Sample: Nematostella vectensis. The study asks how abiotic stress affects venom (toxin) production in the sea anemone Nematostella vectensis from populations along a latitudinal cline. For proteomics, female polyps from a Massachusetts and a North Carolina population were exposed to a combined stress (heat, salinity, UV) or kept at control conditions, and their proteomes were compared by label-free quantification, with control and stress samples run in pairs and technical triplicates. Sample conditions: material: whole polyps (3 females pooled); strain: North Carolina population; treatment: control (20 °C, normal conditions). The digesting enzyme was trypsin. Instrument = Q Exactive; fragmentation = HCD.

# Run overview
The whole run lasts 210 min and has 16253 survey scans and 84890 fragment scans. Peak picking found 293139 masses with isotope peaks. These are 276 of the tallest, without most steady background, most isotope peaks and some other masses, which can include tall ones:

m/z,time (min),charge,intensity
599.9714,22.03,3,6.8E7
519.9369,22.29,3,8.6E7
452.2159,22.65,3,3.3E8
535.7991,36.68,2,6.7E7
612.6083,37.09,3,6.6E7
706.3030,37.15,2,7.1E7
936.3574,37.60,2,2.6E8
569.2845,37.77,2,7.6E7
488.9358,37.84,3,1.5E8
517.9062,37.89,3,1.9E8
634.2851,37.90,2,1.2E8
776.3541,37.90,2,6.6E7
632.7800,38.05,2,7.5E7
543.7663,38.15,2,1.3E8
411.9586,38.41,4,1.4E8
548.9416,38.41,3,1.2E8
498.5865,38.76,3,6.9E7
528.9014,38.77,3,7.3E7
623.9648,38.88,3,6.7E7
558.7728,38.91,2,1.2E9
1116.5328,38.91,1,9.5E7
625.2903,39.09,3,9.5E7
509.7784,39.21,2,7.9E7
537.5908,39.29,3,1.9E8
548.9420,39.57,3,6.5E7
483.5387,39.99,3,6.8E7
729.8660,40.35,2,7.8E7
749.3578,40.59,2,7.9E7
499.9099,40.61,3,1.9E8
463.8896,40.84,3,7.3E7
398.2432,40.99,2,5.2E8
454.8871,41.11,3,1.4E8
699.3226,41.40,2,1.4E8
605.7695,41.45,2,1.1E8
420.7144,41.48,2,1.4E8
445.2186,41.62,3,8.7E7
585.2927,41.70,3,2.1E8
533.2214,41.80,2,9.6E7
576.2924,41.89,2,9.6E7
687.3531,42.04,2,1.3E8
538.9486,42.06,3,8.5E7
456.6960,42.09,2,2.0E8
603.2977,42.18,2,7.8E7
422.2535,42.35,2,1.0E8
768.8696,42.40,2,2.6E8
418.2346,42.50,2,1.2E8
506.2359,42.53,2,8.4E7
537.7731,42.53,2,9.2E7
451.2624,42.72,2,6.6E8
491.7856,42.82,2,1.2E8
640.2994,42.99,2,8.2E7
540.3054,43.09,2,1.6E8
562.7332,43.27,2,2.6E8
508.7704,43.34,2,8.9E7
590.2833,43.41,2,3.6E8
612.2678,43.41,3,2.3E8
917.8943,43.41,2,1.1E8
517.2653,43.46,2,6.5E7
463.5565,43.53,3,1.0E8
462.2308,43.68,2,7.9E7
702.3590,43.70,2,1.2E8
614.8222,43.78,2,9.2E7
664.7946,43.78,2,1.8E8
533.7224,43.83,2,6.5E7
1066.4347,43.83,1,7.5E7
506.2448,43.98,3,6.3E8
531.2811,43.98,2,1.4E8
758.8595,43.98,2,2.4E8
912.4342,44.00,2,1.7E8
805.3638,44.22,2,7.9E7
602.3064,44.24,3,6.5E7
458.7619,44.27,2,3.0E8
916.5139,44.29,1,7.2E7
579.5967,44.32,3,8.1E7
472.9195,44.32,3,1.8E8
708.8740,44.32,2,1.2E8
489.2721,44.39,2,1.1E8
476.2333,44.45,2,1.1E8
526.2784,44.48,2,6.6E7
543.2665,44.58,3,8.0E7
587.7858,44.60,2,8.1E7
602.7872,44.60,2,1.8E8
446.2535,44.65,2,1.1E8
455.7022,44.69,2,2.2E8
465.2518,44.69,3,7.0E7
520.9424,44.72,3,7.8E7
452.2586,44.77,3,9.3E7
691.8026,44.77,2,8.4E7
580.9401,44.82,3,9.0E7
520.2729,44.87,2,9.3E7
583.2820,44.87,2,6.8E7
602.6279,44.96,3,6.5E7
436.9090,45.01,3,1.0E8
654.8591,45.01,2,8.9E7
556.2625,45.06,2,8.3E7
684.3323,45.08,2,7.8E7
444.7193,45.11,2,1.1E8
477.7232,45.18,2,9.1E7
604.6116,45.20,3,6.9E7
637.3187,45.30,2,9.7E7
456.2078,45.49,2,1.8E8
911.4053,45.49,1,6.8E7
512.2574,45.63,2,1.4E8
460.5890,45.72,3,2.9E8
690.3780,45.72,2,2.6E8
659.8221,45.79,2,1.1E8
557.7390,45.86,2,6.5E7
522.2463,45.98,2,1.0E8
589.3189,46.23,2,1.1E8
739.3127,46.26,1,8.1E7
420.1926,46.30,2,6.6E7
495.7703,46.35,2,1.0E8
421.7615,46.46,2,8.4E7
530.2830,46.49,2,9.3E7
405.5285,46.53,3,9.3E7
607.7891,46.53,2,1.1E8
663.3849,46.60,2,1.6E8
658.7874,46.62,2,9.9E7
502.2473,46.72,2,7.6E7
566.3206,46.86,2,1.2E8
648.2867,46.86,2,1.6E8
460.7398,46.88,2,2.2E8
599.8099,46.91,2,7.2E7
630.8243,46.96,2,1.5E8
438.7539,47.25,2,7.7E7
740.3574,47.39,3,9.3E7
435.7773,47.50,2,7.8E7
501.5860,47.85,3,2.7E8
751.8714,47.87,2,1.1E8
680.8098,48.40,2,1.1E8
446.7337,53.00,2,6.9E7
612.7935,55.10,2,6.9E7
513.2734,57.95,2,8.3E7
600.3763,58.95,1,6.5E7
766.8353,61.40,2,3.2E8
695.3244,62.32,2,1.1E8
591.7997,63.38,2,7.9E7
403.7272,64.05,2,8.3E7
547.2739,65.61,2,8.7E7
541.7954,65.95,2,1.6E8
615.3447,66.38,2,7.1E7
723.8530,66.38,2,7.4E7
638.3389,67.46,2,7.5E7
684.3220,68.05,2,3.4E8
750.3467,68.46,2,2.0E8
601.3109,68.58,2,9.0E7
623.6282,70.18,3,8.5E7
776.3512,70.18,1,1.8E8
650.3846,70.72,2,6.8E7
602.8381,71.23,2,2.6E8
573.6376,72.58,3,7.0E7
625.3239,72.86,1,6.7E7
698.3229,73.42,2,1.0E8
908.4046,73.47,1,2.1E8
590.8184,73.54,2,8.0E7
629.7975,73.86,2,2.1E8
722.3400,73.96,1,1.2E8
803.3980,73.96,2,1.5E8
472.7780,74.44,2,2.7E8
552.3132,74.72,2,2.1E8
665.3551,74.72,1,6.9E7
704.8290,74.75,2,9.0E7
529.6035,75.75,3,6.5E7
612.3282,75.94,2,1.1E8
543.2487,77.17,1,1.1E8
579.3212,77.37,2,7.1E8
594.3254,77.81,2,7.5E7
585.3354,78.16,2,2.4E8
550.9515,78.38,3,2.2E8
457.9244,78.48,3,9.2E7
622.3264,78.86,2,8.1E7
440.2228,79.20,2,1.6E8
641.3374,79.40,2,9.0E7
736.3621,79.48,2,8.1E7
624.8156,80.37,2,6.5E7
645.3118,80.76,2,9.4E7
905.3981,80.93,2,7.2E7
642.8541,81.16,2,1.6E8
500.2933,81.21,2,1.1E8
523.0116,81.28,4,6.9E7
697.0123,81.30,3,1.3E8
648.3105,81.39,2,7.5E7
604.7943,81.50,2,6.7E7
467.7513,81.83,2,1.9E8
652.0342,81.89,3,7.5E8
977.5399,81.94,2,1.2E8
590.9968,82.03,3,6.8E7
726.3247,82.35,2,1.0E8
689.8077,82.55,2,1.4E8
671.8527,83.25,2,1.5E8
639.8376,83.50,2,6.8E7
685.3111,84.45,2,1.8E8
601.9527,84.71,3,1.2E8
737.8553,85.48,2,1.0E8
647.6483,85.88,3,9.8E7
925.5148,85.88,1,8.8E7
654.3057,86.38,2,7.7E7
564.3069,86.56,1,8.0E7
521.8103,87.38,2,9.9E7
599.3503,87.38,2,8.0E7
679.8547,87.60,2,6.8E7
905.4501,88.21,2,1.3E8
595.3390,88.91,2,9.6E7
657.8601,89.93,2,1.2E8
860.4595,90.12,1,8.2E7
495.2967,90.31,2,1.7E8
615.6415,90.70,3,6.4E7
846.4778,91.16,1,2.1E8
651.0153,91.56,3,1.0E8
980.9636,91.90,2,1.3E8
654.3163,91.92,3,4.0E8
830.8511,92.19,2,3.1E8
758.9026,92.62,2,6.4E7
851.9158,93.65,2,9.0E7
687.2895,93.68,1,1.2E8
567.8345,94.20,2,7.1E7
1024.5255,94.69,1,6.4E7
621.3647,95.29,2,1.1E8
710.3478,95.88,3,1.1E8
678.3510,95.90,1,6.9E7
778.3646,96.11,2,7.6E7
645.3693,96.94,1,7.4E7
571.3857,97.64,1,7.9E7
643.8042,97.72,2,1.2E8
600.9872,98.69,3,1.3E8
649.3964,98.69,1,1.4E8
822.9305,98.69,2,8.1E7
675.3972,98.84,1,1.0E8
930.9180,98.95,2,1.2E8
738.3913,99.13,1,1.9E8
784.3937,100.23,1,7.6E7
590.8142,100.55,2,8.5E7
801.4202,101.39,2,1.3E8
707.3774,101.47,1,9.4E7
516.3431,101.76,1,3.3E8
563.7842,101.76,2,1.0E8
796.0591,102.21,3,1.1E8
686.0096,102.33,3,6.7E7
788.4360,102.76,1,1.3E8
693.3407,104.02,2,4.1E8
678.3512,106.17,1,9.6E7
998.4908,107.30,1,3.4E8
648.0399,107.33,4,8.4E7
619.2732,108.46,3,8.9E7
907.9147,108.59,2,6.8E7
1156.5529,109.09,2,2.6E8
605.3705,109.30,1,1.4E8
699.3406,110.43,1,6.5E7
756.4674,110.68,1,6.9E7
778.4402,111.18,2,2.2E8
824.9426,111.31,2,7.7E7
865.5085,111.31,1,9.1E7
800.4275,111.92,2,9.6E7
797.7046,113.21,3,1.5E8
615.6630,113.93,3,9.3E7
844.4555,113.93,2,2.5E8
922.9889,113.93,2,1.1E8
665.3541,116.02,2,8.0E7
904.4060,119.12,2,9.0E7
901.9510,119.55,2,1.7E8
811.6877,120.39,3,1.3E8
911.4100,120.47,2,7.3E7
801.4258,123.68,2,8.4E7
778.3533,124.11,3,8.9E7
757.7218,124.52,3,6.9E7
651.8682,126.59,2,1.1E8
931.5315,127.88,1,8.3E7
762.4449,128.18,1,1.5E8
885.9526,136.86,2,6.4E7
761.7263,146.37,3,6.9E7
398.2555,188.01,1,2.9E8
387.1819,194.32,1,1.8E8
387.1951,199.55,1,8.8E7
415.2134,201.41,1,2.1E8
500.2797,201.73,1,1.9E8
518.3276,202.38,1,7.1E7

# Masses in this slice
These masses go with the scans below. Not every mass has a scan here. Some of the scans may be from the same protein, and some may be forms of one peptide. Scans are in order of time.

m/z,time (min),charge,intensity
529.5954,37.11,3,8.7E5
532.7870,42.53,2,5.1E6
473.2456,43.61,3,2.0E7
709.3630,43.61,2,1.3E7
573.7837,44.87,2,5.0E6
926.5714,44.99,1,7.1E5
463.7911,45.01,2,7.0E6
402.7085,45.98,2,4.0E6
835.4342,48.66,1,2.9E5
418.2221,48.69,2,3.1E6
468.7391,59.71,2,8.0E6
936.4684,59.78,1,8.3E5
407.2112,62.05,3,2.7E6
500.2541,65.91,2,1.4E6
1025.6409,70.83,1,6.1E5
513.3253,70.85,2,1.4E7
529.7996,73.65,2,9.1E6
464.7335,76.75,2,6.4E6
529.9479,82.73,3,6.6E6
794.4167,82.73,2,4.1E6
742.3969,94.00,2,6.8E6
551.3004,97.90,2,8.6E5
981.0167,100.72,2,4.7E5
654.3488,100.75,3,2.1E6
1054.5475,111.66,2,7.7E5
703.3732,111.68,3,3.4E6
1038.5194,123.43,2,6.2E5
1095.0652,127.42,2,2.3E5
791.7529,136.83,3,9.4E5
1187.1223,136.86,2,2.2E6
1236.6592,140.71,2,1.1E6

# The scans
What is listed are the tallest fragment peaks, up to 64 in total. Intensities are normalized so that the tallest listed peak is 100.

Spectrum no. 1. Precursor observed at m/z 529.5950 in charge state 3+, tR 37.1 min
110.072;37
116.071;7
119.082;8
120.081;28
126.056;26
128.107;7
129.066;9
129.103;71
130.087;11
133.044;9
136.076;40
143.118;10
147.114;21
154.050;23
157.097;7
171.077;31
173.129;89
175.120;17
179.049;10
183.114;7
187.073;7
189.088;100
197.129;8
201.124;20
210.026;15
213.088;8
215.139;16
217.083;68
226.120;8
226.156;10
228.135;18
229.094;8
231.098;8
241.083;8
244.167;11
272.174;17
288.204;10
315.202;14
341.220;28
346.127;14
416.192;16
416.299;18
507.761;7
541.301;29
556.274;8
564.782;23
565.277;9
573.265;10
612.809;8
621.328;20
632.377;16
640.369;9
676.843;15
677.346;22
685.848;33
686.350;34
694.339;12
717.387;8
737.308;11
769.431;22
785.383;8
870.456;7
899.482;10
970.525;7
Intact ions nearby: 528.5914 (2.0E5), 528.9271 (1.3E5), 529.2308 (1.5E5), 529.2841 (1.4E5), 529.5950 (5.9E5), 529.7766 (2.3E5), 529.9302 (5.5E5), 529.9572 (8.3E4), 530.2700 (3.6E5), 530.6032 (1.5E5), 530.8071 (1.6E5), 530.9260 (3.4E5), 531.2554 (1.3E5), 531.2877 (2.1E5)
First choice: SEEINNMHSELRK (99%)
Fragment assignments:
110.072 imm H
129.103 y1-H2O
130.087 y1-NH3
147.114 y1
189.088 a2
217.083 b2
346.127 b3
416.299 y3
507.761 y8^2
556.274 y9-NH3^2
564.782 y9^2
612.809 y10-NH3^2
621.328 y10^2
632.377 y5
676.843 y11-H2O^2
677.346 y11-NH3^2
685.848 y11^2
686.350 y11^2 M+1
769.431 y6

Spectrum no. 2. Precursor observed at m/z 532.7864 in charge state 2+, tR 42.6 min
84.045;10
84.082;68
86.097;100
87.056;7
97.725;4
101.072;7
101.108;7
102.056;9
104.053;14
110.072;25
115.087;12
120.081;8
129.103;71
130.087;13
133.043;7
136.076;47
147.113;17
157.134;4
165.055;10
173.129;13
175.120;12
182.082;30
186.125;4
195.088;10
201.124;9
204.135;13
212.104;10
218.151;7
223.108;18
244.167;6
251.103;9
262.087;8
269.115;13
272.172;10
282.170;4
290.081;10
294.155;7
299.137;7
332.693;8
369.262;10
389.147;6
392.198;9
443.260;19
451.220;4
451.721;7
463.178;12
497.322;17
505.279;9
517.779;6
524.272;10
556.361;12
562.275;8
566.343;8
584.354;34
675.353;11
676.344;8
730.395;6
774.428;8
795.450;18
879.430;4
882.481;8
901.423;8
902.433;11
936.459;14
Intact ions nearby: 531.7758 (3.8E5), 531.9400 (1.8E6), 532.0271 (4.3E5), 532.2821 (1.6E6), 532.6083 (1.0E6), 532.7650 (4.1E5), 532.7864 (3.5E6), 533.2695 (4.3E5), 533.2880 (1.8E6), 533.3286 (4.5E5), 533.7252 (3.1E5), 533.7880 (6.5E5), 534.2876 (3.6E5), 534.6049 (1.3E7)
First choice: KGC[+57.0215]TILGMGK (95%)
Fragment assignments:
84.082 imm K-NH3
86.097 imm L/I
101.108 a1
104.053 imm M
129.103 y1-H2O
130.087 y1-NH3
133.043 imm C(cam)
147.113 y1
186.125 b2
204.135 y2
392.198 y4
451.220 b9-NH3^2
505.279 y5
524.272 precursor-NH3^2
730.395 b7
901.423 b9-NH3
936.459 y9

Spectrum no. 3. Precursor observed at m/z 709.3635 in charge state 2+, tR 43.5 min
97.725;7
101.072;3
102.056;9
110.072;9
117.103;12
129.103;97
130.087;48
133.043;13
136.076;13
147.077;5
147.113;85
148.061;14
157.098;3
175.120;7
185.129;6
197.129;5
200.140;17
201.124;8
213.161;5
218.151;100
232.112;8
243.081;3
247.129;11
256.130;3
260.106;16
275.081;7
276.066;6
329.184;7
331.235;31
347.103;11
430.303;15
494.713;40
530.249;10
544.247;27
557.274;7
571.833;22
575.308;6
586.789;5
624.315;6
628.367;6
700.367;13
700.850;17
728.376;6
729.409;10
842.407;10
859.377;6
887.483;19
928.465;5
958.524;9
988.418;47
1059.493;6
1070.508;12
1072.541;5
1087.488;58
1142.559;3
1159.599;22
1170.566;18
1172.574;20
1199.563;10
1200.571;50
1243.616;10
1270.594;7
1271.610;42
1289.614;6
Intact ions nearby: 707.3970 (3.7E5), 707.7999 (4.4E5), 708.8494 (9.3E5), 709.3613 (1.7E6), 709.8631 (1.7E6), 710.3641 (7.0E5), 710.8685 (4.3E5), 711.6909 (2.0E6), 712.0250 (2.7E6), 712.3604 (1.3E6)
First choice: C[+57.0215]DAIRNEEVLAK (99%)
Fragment assignments:
102.056 imm E
129.103 y1-H2O
130.087 y1-NH3
133.043 a1
147.113 y1
185.129 internal AI
200.140 y2-H2O
201.124 y2-NH3
213.161 internal VL
218.151 y2
276.066 b2
331.235 y3
347.103 b3
430.303 y4
494.713 b8^2
544.247 b9^2
571.833 y10^2
700.850 precursor-NH3^2
859.377 b7
988.418 b8
1059.493 a9
1087.488 b9
1172.574 a10
1200.571 b10
1243.616 a11
1271.610 b11

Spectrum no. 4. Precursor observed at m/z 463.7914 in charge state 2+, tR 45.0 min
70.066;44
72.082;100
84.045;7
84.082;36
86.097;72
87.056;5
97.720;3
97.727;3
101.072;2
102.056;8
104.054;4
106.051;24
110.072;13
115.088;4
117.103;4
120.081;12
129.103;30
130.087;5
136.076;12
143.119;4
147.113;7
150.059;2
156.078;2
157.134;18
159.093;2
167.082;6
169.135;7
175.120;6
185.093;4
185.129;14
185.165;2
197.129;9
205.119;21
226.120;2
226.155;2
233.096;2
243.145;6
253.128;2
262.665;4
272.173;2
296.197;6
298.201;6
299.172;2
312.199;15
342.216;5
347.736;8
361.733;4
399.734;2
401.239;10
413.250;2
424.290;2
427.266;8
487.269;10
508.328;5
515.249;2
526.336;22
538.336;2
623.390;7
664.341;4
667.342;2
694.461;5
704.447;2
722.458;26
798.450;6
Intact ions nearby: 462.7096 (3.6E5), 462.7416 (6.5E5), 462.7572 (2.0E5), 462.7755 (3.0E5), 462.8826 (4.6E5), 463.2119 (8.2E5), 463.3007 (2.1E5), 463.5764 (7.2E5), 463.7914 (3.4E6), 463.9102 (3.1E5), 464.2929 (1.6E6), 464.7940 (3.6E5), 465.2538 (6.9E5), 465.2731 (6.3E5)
First choice: LANKVPVVS (99%)
Fragment assignments:
70.066 imm P
72.082 imm V
84.082 imm K-NH3
86.097 imm L/I
87.056 imm N
106.051 y1
157.134 a2
169.135 internal VP-CO
185.129 b2
197.129 internal VP
205.119 y2
243.145 internal NK
296.197 internal VPV
299.172 b3
312.199 b6^2
342.216 internal NKV
361.733 b7^2
401.239 y4
413.250 internal ANKV
424.290 internal KVPV
427.266 b4
508.328 b5-H2O
526.336 b5
623.390 b6
694.461 a7
704.447 b7-H2O
722.458 b7

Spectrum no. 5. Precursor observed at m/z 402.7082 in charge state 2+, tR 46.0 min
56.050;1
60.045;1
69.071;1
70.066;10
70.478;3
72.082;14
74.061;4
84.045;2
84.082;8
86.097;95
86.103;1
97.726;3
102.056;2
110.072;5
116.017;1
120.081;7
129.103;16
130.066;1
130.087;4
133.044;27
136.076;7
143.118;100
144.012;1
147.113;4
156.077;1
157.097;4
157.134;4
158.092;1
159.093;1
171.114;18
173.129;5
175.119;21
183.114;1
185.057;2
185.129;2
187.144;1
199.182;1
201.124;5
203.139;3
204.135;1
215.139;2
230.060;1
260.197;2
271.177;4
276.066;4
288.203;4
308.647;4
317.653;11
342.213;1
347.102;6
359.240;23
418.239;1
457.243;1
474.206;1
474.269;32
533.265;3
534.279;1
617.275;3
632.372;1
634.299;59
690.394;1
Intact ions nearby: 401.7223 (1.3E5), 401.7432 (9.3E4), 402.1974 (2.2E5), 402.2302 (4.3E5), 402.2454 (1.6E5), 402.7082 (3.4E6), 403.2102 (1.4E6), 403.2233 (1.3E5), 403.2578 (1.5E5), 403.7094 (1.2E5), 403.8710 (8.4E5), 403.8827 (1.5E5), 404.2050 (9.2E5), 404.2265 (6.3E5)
First choice: GLC[+57.0215]DAIR (99%)
Fragment assignments:
86.097 imm L/I
133.044 imm C(cam)
143.118 a2
157.134 internal AI-CO
158.092 y1-NH3
171.114 b2
175.119 y1
185.129 internal AI
271.177 y2-NH3
276.066 internal C[+57.0215]D
288.203 y2
308.647 y5-H2O^2
317.653 y5^2
342.213 y3-NH3
347.102 internal C[+57.0215]DA
359.240 y3
457.243 y4-NH3
474.269 y4
617.275 y5-NH3
634.299 y5

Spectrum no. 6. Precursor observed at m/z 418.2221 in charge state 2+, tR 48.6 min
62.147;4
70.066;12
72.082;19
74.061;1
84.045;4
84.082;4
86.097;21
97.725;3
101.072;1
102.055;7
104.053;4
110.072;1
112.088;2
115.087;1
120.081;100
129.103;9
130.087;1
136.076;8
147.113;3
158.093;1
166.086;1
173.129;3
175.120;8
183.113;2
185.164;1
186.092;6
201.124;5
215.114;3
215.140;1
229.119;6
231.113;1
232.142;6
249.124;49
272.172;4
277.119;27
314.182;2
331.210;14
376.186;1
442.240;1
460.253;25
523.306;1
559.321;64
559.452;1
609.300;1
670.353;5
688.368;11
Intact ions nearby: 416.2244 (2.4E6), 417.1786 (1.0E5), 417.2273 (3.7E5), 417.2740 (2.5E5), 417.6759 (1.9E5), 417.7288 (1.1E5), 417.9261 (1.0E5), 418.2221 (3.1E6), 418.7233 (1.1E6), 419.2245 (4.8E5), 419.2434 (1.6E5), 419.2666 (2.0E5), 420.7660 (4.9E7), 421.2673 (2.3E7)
First choice: FEVEVGR (99%)
Fragment assignments:
72.082 imm V
84.045 imm E-H2O
102.055 imm E
112.088 imm R-NH3
120.081 imm F
158.093 y1-NH3
175.120 y1
201.124 internal EV-CO
215.114 y2-NH3
229.119 internal EV
232.142 y2
249.124 a2
277.119 b2
314.182 y3-NH3
331.210 y3
376.186 b3
442.240 y4-H2O
460.253 y4
559.321 y5
670.353 y6-H2O
688.368 y6

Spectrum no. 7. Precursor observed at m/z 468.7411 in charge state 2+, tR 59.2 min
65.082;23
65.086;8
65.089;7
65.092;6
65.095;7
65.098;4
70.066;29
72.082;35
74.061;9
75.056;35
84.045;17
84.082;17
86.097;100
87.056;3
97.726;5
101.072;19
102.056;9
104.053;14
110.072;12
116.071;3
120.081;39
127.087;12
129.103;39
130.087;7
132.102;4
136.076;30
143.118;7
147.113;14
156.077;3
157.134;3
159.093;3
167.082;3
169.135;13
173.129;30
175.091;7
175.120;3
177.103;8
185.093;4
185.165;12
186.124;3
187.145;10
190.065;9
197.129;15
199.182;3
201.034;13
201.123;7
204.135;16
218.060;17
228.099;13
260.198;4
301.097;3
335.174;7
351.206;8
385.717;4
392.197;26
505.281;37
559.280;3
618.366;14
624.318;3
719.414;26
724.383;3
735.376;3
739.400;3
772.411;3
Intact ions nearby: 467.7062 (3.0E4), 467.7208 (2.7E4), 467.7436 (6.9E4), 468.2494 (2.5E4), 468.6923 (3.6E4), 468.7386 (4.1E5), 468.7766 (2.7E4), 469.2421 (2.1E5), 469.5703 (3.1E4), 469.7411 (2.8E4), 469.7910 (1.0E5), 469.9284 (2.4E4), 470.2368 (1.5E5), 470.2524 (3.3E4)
Relative to scan 2, the neutral mass is about 128.09 Da lighter. Recurring here: scan 2's y1, y2, y4 and y5.
First choice: GC[+57.0215]TILGMGK (99%)
Fragment assignments:
74.061 imm T
84.082 imm K-NH3
86.097 imm L/I
104.053 imm M
129.103 y1-H2O
130.087 y1-NH3
147.113 y1
186.124 y2-H2O
190.065 a2
204.135 y2
218.060 b2
301.097 b3-H2O
335.174 y3
351.206 y7-H2O^2
392.197 y4
505.281 y5
618.366 y6
719.414 y7

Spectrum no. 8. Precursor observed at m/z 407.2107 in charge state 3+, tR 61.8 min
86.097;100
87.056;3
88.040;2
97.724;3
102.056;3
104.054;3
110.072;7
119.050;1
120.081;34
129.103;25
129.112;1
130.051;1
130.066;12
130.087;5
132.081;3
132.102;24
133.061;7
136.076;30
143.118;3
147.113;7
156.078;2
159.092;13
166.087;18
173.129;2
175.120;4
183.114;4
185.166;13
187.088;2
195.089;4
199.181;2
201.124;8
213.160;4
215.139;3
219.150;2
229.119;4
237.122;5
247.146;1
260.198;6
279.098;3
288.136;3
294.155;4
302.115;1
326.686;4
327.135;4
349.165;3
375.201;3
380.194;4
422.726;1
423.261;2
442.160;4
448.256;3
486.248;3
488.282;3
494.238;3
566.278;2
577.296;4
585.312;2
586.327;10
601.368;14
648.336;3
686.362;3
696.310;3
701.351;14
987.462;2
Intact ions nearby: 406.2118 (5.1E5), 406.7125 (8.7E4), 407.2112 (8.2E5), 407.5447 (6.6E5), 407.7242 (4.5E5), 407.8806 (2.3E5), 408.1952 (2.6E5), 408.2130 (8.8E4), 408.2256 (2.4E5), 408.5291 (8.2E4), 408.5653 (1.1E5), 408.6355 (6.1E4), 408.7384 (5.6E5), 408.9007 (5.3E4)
First choice: YKGHVTWDTL (65%)
Fragment assignments:
86.097 imm L/I
88.040 imm D
110.072 imm H
132.102 y1
136.076 imm Y
159.092 imm W
173.129 internal VT-CO
183.114 internal VT-H2O
195.089 internal GH
201.124 internal VT
215.139 y2-H2O
288.136 internal TW
294.155 internal GHV
302.115 internal WD
486.248 b4
494.238 b8^2
585.312 b5
686.362 b6
987.462 b8

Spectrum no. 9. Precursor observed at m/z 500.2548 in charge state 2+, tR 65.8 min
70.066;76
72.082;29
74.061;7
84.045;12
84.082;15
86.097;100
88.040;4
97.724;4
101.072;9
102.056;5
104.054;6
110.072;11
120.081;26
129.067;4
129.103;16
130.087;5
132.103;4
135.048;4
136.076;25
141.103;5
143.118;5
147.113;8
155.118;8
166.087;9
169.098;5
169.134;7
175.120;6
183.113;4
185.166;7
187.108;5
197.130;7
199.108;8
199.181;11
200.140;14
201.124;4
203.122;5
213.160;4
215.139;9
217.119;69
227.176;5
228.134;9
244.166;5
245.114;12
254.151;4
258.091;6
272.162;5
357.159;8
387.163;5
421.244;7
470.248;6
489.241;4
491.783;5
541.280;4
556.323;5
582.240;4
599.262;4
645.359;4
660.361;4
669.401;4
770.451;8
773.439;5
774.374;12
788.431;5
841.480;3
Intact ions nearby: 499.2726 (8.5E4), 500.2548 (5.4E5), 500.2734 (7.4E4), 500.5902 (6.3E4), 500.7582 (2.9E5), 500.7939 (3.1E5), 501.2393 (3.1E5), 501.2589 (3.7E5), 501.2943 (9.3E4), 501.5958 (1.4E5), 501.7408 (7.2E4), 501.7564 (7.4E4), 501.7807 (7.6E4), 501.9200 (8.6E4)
First choice: no reliable match

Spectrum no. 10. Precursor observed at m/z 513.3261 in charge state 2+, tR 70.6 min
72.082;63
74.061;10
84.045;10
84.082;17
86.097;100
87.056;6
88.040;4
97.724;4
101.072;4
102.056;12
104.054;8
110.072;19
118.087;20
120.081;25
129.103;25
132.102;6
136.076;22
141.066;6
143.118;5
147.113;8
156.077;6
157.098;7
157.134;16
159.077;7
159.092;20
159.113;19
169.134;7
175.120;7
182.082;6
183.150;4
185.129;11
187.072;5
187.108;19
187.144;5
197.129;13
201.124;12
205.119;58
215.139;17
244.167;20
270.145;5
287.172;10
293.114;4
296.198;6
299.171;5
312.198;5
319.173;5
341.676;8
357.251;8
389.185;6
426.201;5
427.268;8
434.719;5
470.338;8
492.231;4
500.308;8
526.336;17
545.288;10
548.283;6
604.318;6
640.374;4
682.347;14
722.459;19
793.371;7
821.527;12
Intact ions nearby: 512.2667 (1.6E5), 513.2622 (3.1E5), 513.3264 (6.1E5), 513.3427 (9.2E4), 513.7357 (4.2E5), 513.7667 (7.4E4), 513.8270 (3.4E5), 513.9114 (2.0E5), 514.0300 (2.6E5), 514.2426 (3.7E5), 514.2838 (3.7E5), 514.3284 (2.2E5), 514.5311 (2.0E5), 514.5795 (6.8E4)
Relative to scan 4, this peptide measures about 99.07 Da heavier. The peaks in common include that scan's b2, b3, b4, b5, b6^2 and b7. Shifted by that mass: that scan's y1 to 205.119 (y2 here), y4 to 500.308 (y5 here).
First choice: LANKVPVVSV (99%)
Fragment assignments:
72.082 imm V
84.082 imm K-NH3
86.097 imm L/I
87.056 imm N
118.087 y1
157.134 a2
169.134 internal VP-CO
185.129 b2
187.108 y2-H2O
197.129 internal VP
205.119 y2
296.198 internal VPV
299.171 b3
312.198 b6^2
427.268 b4
500.308 y5
526.336 b5
722.459 b7
821.527 b8

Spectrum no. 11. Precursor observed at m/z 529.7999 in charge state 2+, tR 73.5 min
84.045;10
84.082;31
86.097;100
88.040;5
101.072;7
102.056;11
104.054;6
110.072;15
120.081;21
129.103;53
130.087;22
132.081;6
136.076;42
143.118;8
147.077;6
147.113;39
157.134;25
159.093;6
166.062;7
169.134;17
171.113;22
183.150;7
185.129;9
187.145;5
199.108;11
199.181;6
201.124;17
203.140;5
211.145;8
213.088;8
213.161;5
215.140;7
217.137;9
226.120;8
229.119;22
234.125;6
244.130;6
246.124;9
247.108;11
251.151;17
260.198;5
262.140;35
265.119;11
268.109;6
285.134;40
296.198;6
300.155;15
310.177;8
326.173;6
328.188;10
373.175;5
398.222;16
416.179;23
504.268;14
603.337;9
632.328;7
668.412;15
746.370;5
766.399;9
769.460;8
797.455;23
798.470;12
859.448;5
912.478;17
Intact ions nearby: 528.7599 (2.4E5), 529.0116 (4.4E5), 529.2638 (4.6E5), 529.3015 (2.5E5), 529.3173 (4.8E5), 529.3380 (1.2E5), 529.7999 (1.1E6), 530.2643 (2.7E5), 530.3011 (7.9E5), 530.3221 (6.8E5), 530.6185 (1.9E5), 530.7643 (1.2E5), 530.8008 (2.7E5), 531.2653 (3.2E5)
First choice: GLRDLLEDK (99%)
Fragment assignments:
84.045 imm E-H2O
84.082 imm K-NH3
86.097 imm L/I
88.040 imm D
102.056 imm E
129.103 y1-H2O
130.087 y1-NH3
143.118 a2
147.113 y1
171.113 b2
244.130 y2-H2O
262.140 y2
373.175 y3-H2O
504.268 y4
668.412 b6
769.460 a7
797.455 b7
912.478 b8

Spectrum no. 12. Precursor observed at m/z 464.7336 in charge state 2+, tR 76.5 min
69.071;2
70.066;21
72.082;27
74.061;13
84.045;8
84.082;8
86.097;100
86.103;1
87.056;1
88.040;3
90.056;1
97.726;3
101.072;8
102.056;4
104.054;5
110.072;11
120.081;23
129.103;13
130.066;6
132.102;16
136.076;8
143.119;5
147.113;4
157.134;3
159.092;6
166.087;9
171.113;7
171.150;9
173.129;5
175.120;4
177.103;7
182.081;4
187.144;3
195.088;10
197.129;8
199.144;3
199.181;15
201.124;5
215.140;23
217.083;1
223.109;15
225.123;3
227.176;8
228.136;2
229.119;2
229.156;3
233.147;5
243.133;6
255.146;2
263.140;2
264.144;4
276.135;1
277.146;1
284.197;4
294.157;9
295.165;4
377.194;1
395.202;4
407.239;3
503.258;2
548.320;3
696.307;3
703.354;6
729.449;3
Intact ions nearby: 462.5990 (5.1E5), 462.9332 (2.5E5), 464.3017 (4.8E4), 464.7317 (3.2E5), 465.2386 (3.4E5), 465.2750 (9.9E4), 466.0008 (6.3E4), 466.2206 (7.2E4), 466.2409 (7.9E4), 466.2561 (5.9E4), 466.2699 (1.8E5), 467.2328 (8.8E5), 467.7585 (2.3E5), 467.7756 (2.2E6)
First choice: GHVTWDTL (95%)
Fragment assignments:
72.082 imm V
74.061 imm T
86.097 imm L/I
88.040 imm D
110.072 imm H
132.102 y1
159.092 imm W
173.129 internal VT-CO
195.088 b2
201.124 internal VT
215.140 y2-H2O
217.083 internal DT
233.147 y2
294.157 b3
377.194 b4-H2O
395.202 b4
696.307 b6

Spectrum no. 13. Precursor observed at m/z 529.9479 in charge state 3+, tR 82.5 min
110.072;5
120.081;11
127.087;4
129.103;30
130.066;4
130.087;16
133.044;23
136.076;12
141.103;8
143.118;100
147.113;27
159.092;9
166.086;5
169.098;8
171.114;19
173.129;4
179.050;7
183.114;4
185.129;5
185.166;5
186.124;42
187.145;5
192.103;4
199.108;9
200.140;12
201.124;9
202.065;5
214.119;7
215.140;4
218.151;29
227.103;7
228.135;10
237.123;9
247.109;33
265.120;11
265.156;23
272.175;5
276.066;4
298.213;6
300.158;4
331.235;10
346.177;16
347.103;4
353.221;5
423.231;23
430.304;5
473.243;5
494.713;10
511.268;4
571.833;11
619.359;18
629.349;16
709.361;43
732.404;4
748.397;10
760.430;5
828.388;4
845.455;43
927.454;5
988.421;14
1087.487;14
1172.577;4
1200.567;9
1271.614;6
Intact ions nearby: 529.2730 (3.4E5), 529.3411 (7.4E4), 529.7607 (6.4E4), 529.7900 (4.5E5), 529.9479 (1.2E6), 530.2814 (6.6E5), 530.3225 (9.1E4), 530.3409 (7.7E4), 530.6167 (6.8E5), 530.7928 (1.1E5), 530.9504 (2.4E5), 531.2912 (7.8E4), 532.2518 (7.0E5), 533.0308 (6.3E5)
Compared with scan 3, this peptide measures about 170.11 Da heavier. The peaks in common include that scan's y1, y2, y3, y4 and y10^2.
First choice: GLC[+57.0215]DAIRNEEVLAK (99%)
Fragment assignments:
129.103 y1-H2O
130.087 y1-NH3
133.044 imm C(cam)
143.118 a2
147.113 y1
171.114 b2
200.140 y2-H2O
201.124 y2-NH3
218.151 y2
300.158 internal DAI
331.235 y3
347.103 internal C[+57.0215]DA
430.304 y4
473.243 y12^3
571.833 y10^2
629.349 y11^2
709.361 y12^2

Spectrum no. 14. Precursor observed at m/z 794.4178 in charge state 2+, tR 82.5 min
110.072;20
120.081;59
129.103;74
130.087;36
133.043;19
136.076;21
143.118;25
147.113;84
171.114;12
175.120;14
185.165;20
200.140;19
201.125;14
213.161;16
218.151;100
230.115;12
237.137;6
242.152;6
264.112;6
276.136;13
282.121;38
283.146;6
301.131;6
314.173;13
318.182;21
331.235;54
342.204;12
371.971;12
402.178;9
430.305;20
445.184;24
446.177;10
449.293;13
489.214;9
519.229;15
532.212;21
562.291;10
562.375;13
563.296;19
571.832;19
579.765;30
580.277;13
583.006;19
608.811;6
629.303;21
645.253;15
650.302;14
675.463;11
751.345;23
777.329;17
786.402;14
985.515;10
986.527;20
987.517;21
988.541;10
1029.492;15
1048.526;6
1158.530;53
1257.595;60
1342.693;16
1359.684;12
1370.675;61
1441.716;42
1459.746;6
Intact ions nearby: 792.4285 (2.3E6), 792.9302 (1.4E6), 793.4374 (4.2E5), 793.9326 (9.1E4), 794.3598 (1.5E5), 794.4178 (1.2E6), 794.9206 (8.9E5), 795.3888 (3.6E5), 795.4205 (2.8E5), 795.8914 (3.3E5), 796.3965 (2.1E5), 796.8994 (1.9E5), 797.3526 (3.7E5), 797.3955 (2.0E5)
The same neutral mass as scan 13, at another charge and at about the same time. Recurring here: that scan's b2, y1, y2, y3, y4 and y10^2.
First choice: GLC[+57.0215]DAIRNEEVLAK (99%)
Fragment assignments:
129.103 y1-H2O
130.087 y1-NH3
133.043 imm C(cam)
143.118 a2
147.113 y1
171.114 b2
185.165 internal VL-CO
200.140 y2-H2O
201.125 y2-NH3
213.161 internal VL
218.151 y2
331.235 y3
342.204 internal EVL
430.305 y4
446.177 b4
571.832 y10^2
579.765 b10^2
629.303 b11^2
786.402 b7
1029.492 b9
1158.530 b10
1257.595 b11
1342.693 a12
1370.675 b12
1441.716 b13

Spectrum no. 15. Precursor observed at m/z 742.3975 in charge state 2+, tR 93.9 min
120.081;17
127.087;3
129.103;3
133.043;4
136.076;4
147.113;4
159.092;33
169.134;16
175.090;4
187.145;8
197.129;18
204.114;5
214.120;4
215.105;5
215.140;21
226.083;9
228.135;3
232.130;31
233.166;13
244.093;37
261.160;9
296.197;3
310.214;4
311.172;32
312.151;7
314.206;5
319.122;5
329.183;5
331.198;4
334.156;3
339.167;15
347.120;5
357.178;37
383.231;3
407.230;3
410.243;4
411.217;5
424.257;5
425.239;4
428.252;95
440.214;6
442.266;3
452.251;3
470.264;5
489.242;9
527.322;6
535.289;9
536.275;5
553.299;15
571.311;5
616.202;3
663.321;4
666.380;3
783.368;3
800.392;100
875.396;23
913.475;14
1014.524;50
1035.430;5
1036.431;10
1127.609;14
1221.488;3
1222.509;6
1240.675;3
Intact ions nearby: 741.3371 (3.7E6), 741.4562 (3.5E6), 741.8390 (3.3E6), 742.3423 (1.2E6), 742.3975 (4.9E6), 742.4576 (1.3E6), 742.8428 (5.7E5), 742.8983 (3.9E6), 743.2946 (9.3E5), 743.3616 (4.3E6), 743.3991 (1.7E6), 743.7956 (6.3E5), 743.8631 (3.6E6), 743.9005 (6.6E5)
First choice: ENLITIPVDENAR (99%)
Fragment assignments:
169.134 internal PV-CO
187.145 internal IT-CO
197.129 internal PV
215.105 internal VD
215.140 internal IT
226.083 b2-H2O
228.135 internal NL
244.093 b2
310.214 internal IPV
329.183 a3
339.167 b3-H2O
357.178 b3
425.239 internal IPVD
442.266 a4
452.251 b4-H2O
470.264 b4
489.242 y4
553.299 b5-H2O
571.311 b5
666.380 b6-H2O
783.368 y7-NH3
800.392 y7
913.475 y8
1014.524 y9
1127.609 y10

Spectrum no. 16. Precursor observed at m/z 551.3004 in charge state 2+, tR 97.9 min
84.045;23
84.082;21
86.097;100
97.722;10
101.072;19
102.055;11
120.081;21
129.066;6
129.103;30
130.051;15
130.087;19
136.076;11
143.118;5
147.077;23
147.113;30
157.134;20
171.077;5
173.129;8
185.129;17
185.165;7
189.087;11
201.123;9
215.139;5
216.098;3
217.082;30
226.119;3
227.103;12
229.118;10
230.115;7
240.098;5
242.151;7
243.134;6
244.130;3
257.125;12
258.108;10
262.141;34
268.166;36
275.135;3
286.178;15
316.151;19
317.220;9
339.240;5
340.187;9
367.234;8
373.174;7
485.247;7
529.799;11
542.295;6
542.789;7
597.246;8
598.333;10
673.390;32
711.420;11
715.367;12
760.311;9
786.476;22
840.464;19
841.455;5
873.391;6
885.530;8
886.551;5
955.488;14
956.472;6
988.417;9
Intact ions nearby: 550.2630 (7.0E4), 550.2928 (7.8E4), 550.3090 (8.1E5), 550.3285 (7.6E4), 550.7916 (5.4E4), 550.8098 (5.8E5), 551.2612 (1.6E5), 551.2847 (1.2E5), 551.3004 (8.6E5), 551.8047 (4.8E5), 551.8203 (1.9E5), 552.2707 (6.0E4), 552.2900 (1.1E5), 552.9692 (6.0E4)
Against scan 11, the neutral mass is about 43.00 Da heavier. Shared peaks include scan 11's y1 and y2. Shifted by that mass: scan 11's b6 to 711.420, b7 to 840.464, b8 to 955.488.
First choice: [+43.0058]-GLRDLLEDK (60%)
Fragment assignments:
84.045 imm E-H2O
84.082 imm K-NH3
86.097 imm L/I
102.055 imm E
129.103 y1-H2O
130.087 y1-NH3
147.113 y1
244.130 y2-H2O
262.141 y2
373.174 y3-H2O
485.247 b4
542.295 precursor-H2O^2
542.789 precursor-NH3^2
598.333 b5
711.420 b6
840.464 b7
955.488 b8

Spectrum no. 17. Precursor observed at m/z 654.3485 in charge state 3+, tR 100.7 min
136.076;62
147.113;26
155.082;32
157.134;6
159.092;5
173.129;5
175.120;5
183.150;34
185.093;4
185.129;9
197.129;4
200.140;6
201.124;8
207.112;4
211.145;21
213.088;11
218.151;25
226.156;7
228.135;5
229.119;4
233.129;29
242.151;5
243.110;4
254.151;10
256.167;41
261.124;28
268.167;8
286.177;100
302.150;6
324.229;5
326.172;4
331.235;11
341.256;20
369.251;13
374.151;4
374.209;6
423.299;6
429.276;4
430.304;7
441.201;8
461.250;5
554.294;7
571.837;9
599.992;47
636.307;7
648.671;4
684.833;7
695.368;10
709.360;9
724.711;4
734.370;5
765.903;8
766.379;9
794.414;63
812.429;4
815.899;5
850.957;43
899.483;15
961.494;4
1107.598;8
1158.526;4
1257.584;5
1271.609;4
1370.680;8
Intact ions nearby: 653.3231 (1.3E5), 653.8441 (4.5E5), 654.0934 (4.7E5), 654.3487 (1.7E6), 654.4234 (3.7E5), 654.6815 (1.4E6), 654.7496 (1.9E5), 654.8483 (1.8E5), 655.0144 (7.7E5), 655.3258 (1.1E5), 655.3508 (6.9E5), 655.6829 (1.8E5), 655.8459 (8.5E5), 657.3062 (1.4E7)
Relative to scan 13, this peptide measures about 373.20 Da heavier. Recurring here: scan 13's y1, y2, y3, y4, y10^2 and y12^2.
First choice: YPLGLC[+57.0215]DAIRNEEVLAK (99%)
Fragment assignments:
136.076 imm Y
147.113 y1
157.134 internal AI-CO
183.150 internal PL-CO
185.129 internal AI
200.140 y2-H2O
201.124 y2-NH3
211.145 internal PL
218.151 y2
229.119 internal EV
233.129 a2
261.124 b2
268.167 internal PLG
331.235 y3
374.209 b3
430.304 y4
571.837 y10^2
599.992 y16^3
648.671 precursor-NH3^3
709.360 y12^2
765.903 y13^2
794.414 y14^2
815.899 b14^2
850.957 y15^2
899.483 y16^2

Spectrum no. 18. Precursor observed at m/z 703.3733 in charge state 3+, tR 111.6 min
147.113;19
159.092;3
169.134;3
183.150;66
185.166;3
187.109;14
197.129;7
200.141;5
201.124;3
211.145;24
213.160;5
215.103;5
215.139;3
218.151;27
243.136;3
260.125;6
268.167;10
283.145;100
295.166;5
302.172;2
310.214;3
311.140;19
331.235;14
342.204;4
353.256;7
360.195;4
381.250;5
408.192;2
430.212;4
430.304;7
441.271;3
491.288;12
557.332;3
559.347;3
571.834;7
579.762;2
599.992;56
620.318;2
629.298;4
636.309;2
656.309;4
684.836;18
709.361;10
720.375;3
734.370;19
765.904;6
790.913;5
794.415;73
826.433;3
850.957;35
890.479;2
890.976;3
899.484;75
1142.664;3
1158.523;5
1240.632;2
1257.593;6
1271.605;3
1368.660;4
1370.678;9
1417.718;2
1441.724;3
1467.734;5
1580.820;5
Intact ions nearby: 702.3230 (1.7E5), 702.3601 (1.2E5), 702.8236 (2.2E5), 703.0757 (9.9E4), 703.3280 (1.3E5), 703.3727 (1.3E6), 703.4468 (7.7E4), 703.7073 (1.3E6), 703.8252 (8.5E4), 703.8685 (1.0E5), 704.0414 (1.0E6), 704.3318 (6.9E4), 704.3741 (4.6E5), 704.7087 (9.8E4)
Against scan 17, the neutral mass is about 147.07 Da heavier. The peaks in common include that scan's y4, y10^2, y12^2, y13^2, y14^2, y15^2, y16^2 and y16^3. Moved by the same mass: that scan's b2 to 408.192 (b3 here).
First choice: FYPLGLC[+57.0215]DAIRNEEVLAK (99%)
Fragment assignments:
147.113 y1
183.150 internal PL-CO
185.166 internal VL-CO
200.141 y2-H2O
201.124 y2-NH3
211.145 internal PL
213.160 internal VL
218.151 y2
268.167 internal PLG
283.145 a2
311.140 b2
331.235 y3
342.204 internal EVL
381.250 internal PLGL
408.192 b3
430.304 y4
559.347 y5
571.834 y10^2
599.992 y16^3
656.309 internal PLGLC[+57.0215]D
709.361 y12^2
765.904 y13^2
794.415 y14^2
850.957 y15^2
890.479 y16-H2O^2
890.976 y16-NH3^2
899.484 y16^2
1142.664 y10
1417.718 y12

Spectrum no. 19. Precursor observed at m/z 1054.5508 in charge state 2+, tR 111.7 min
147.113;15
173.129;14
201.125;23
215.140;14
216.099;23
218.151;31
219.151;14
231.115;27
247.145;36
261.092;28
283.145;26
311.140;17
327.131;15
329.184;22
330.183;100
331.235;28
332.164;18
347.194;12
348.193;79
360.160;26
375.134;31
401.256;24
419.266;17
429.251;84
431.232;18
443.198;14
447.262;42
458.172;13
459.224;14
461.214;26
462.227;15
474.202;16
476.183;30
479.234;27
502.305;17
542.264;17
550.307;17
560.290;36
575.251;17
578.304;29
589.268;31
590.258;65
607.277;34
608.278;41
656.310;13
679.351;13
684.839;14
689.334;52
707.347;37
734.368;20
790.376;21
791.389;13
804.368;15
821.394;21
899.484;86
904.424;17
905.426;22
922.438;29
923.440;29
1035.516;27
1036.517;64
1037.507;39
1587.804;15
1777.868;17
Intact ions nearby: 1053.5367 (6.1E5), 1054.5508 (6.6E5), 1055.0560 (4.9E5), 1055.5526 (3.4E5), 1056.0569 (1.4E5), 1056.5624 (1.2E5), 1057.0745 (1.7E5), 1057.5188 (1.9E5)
The same neutral mass as scan 18, in a different charge state and at about the same time. Shared peaks include scan 18's b2, y1, y2, y3 and y16^2.
First choice: FYPLGLC[+57.0215]DAIRNEEVLAK (90%)
Fragment assignments:
147.113 y1
201.125 y2-NH3
218.151 y2
283.145 a2
311.140 b2
331.235 y3
550.307 a5
560.290 b5-H2O
578.304 b5
899.484 y16^2
1777.868 b15

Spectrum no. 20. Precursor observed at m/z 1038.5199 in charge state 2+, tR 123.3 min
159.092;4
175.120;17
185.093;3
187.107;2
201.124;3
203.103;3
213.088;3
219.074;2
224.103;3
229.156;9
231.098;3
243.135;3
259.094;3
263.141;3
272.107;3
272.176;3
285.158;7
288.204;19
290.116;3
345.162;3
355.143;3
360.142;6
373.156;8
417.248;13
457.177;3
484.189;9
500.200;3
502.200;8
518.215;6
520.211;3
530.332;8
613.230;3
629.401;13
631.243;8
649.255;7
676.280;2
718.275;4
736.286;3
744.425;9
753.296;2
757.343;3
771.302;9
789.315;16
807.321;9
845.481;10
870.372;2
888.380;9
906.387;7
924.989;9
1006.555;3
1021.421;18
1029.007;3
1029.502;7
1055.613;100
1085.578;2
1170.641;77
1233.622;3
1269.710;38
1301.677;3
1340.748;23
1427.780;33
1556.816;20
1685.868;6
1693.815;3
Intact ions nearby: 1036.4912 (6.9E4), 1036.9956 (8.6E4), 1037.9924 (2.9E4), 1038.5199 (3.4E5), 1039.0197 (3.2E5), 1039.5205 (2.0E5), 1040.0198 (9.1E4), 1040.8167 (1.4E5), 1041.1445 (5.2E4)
First choice: MGTTEESAVDPLTDVIELR (99%)
Fragment assignments:
175.120 y1
185.093 internal DP-CO
203.103 internal TT
213.088 internal DP
231.098 internal TE
243.135 internal IE
259.094 internal EE
272.107 b3-H2O
288.204 y2
290.116 b3
360.142 internal TEE
373.156 b4-H2O
417.248 y3
502.200 b5-H2O
520.211 b5
530.332 y4
629.401 y5
631.243 b6-H2O
649.255 b6
718.275 b7-H2O
736.286 b7
744.425 y6
789.315 b8-H2O
807.321 b8
845.481 y7
888.380 b9-H2O
906.387 b9
1021.421 b10
1029.502 precursor-H2O^2
1055.613 y9
1170.641 y10
1269.710 y11
1340.748 y12
1427.780 y13
1556.816 y14
1685.868 y15

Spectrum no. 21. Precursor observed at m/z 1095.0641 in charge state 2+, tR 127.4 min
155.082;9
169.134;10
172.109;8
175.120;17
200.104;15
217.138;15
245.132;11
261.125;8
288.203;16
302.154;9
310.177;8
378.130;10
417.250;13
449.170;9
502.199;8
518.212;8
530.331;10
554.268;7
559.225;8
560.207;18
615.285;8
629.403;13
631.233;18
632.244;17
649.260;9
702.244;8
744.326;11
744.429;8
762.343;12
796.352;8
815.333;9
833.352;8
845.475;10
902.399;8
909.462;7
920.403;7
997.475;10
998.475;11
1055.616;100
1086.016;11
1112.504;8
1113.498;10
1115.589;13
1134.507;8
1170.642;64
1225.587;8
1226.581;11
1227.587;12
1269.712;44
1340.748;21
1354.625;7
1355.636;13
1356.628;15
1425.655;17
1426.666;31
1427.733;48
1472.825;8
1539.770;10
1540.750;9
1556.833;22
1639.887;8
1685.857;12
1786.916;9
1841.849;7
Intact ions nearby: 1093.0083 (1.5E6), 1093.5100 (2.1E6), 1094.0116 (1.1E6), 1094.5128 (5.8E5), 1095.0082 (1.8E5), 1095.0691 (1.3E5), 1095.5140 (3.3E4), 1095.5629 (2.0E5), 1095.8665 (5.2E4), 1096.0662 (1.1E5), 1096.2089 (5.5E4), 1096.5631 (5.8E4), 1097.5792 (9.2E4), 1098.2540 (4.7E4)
Relative to scan 20, the neutral mass is about 113.09 Da heavier. Recurring here: scan 20's y6, y7, y9, y10, y11, y12, y14 and y15. Shifted by that mass: that scan's b6 to 762.343 (b7 here), b8 to 920.403 (b9 here), b10 to 1134.507 (b11 here).
First choice: IMGTTEESAVDPLTDVIELR (99%)
Fragment assignments:
175.120 y1
217.138 a2
245.132 b2
288.203 y2
302.154 b3
417.250 y3
530.331 y4
615.285 b6-H2O
629.403 y5
744.326 b7-H2O
744.429 y6
762.343 b7
845.475 y7
902.399 b9-H2O
920.403 b9
1055.616 y9
1134.507 b11
1170.642 y10
1269.712 y11
1340.748 y12
1556.833 y14
1685.857 y15
1786.916 y16

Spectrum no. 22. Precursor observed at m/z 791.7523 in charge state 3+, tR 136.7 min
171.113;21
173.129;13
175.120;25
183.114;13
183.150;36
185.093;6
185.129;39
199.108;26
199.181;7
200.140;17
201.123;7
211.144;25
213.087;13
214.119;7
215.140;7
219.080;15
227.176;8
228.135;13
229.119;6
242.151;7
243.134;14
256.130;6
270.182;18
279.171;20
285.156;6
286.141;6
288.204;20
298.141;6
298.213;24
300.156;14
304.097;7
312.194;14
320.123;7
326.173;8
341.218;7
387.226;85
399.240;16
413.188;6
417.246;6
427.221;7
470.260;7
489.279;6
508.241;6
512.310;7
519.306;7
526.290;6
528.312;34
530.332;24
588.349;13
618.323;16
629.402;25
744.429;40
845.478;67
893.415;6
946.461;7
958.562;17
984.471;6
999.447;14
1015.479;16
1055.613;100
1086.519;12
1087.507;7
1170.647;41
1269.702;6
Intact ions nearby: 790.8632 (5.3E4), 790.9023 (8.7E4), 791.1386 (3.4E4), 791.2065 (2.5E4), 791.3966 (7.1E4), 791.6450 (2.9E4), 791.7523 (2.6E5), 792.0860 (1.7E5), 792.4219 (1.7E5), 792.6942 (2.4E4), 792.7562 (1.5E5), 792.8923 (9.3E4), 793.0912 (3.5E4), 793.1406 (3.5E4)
Relative to scan 21, the neutral mass is about 184.12 Da heavier. Recurring here: scan 21's y3, y4, y5, y6, y7, y9, y10 and y11. Shifted by that mass: that scan's b7 to 946.461 (b9 here).
First choice: IAIMGTTEESAVDPLTDVIELR (99%)
Fragment assignments:
171.113 internal AV
175.120 y1
183.150 internal PL-CO
185.093 internal DP-CO
185.129 b2
211.144 internal PL
213.087 internal DP
215.140 internal LT
243.134 internal IE
286.141 internal AVD
288.204 y2
298.213 b3
312.194 internal PLT
326.173 internal DPL
399.240 y3-H2O
417.246 y3
427.221 internal DPLT
519.306 y9-H2O^2
526.290 internal PLTDV
528.312 y9^2
530.332 y4
629.402 y5
744.429 y6
845.478 y7
946.461 b9
958.562 y8
1015.479 b10-H2O
1055.613 y9
1086.519 b11-H2O
1170.647 y10
1269.702 y11

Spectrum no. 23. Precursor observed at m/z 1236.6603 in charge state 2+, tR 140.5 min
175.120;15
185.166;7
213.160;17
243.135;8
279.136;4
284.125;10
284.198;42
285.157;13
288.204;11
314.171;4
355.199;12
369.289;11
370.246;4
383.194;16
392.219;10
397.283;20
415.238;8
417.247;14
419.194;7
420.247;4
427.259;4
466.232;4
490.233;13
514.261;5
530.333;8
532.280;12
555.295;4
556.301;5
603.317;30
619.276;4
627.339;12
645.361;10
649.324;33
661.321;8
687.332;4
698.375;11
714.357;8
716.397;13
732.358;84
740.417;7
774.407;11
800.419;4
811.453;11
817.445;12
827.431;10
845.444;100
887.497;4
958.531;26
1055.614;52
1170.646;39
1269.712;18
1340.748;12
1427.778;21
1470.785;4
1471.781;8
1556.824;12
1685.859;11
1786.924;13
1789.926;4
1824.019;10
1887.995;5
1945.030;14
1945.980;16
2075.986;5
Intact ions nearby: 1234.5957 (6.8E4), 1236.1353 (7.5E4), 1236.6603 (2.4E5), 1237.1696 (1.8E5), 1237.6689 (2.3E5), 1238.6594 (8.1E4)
Relative to scan 22, this peptide measures about 99.07 Da heavier. Recurring here: that scan's y1, y2, y3, y4, y9, y10 and y11. Moved by the same mass: that scan's b2 to 284.198 (b3 here), b3 to 397.283 (b4 here).
First choice: VIAIMGTTEESAVDPLTDVIELR (98%)
Fragment assignments:
175.120 y1
185.166 a2
213.160 b2
284.198 b3
288.204 y2
369.289 a4
383.194 internal AVDP
397.283 b4
417.247 y3
530.333 y4
1055.614 y9
1170.646 y10
1269.712 y11
1340.748 y12
1427.778 y13
1556.824 y14
1685.859 y15
1786.924 y16

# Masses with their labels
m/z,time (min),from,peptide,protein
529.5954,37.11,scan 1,SEEINNMHSELRK,Uncharacterized protein (A7S7J2)
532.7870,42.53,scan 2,KGC[+57.0215]TILGMGK,Uncharacterized protein (A7S7J2)
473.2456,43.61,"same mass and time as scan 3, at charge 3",C[+57.0215]DAIRNEEVLAK,Uncharacterized protein (A7S7J2)
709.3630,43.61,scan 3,C[+57.0215]DAIRNEEVLAK,Uncharacterized protein (A7S7J2)
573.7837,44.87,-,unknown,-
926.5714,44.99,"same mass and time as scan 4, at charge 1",LANKVPVVS,Uncharacterized protein (A7S7J2)
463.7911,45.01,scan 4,LANKVPVVS,Uncharacterized protein (A7S7J2)
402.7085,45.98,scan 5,GLC[+57.0215]DAIR,Uncharacterized protein (A7S7J2)
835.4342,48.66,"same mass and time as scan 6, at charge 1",FEVEVGR,Uncharacterized protein (A7S7J2)
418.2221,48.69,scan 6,FEVEVGR,Uncharacterized protein (A7S7J2)
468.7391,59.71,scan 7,GC[+57.0215]TILGMGK,Uncharacterized protein (A7S7J2)
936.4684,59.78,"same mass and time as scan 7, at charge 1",GC[+57.0215]TILGMGK,Uncharacterized protein (A7S7J2)
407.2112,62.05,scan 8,YKGHVTWDTL (uncertain),"Uncharacterized protein (A7S7J2), if the peptide is right"
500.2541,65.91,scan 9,unknown,-
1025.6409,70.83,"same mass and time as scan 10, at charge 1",LANKVPVVSV,Uncharacterized protein (A7S7J2)
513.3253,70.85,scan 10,LANKVPVVSV,Uncharacterized protein (A7S7J2)
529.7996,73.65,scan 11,GLRDLLEDK,Uncharacterized protein (A7S7J2)
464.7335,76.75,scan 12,GHVTWDTL,Uncharacterized protein (A7S7J2)
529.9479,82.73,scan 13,GLC[+57.0215]DAIRNEEVLAK,Uncharacterized protein (A7S7J2)
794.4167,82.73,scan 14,GLC[+57.0215]DAIRNEEVLAK,Uncharacterized protein (A7S7J2)
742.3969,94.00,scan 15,ENLITIPVDENAR,Uncharacterized protein (A7S7J2)
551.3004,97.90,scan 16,[+43.0058]-GLRDLLEDK (uncertain),"Uncharacterized protein (A7S7J2), if the peptide is right"
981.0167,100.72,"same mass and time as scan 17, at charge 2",YPLGLC[+57.0215]DAIRNEEVLAK,Uncharacterized protein (A7S7J2)
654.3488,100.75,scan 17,YPLGLC[+57.0215]DAIRNEEVLAK,Uncharacterized protein (A7S7J2)
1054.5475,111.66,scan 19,FYPLGLC[+57.0215]DAIRNEEVLAK,Uncharacterized protein (A7S7J2)
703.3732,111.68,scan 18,FYPLGLC[+57.0215]DAIRNEEVLAK,Uncharacterized protein (A7S7J2)
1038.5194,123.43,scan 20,MGTTEESAVDPLTDVIELR,Uncharacterized protein (A7S7J2)
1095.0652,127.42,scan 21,IMGTTEESAVDPLTDVIELR,Uncharacterized protein (A7S7J2)
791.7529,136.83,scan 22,IAIMGTTEESAVDPLTDVIELR,Uncharacterized protein (A7S7J2)
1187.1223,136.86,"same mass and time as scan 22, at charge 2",IAIMGTTEESAVDPLTDVIELR,Uncharacterized protein (A7S7J2)
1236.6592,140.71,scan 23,VIAIMGTTEESAVDPLTDVIELR,Uncharacterized protein (A7S7J2)

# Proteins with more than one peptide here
- Scans 1, 2, 3, 4, 5, 6, 7, 10, 11, 12, 13, 14, 15, 17, 18, 19, 20, 21, 22 and 23: 18 peptides of Uncharacterized protein (NEMVEDRAFT_v1g70038, A7S7J2). These scans cover residues 58-70, 81-88, 117-123, 181-198, 290-312 and 317-357 of its 586 residues. Scans 8 and 16 may belong here too.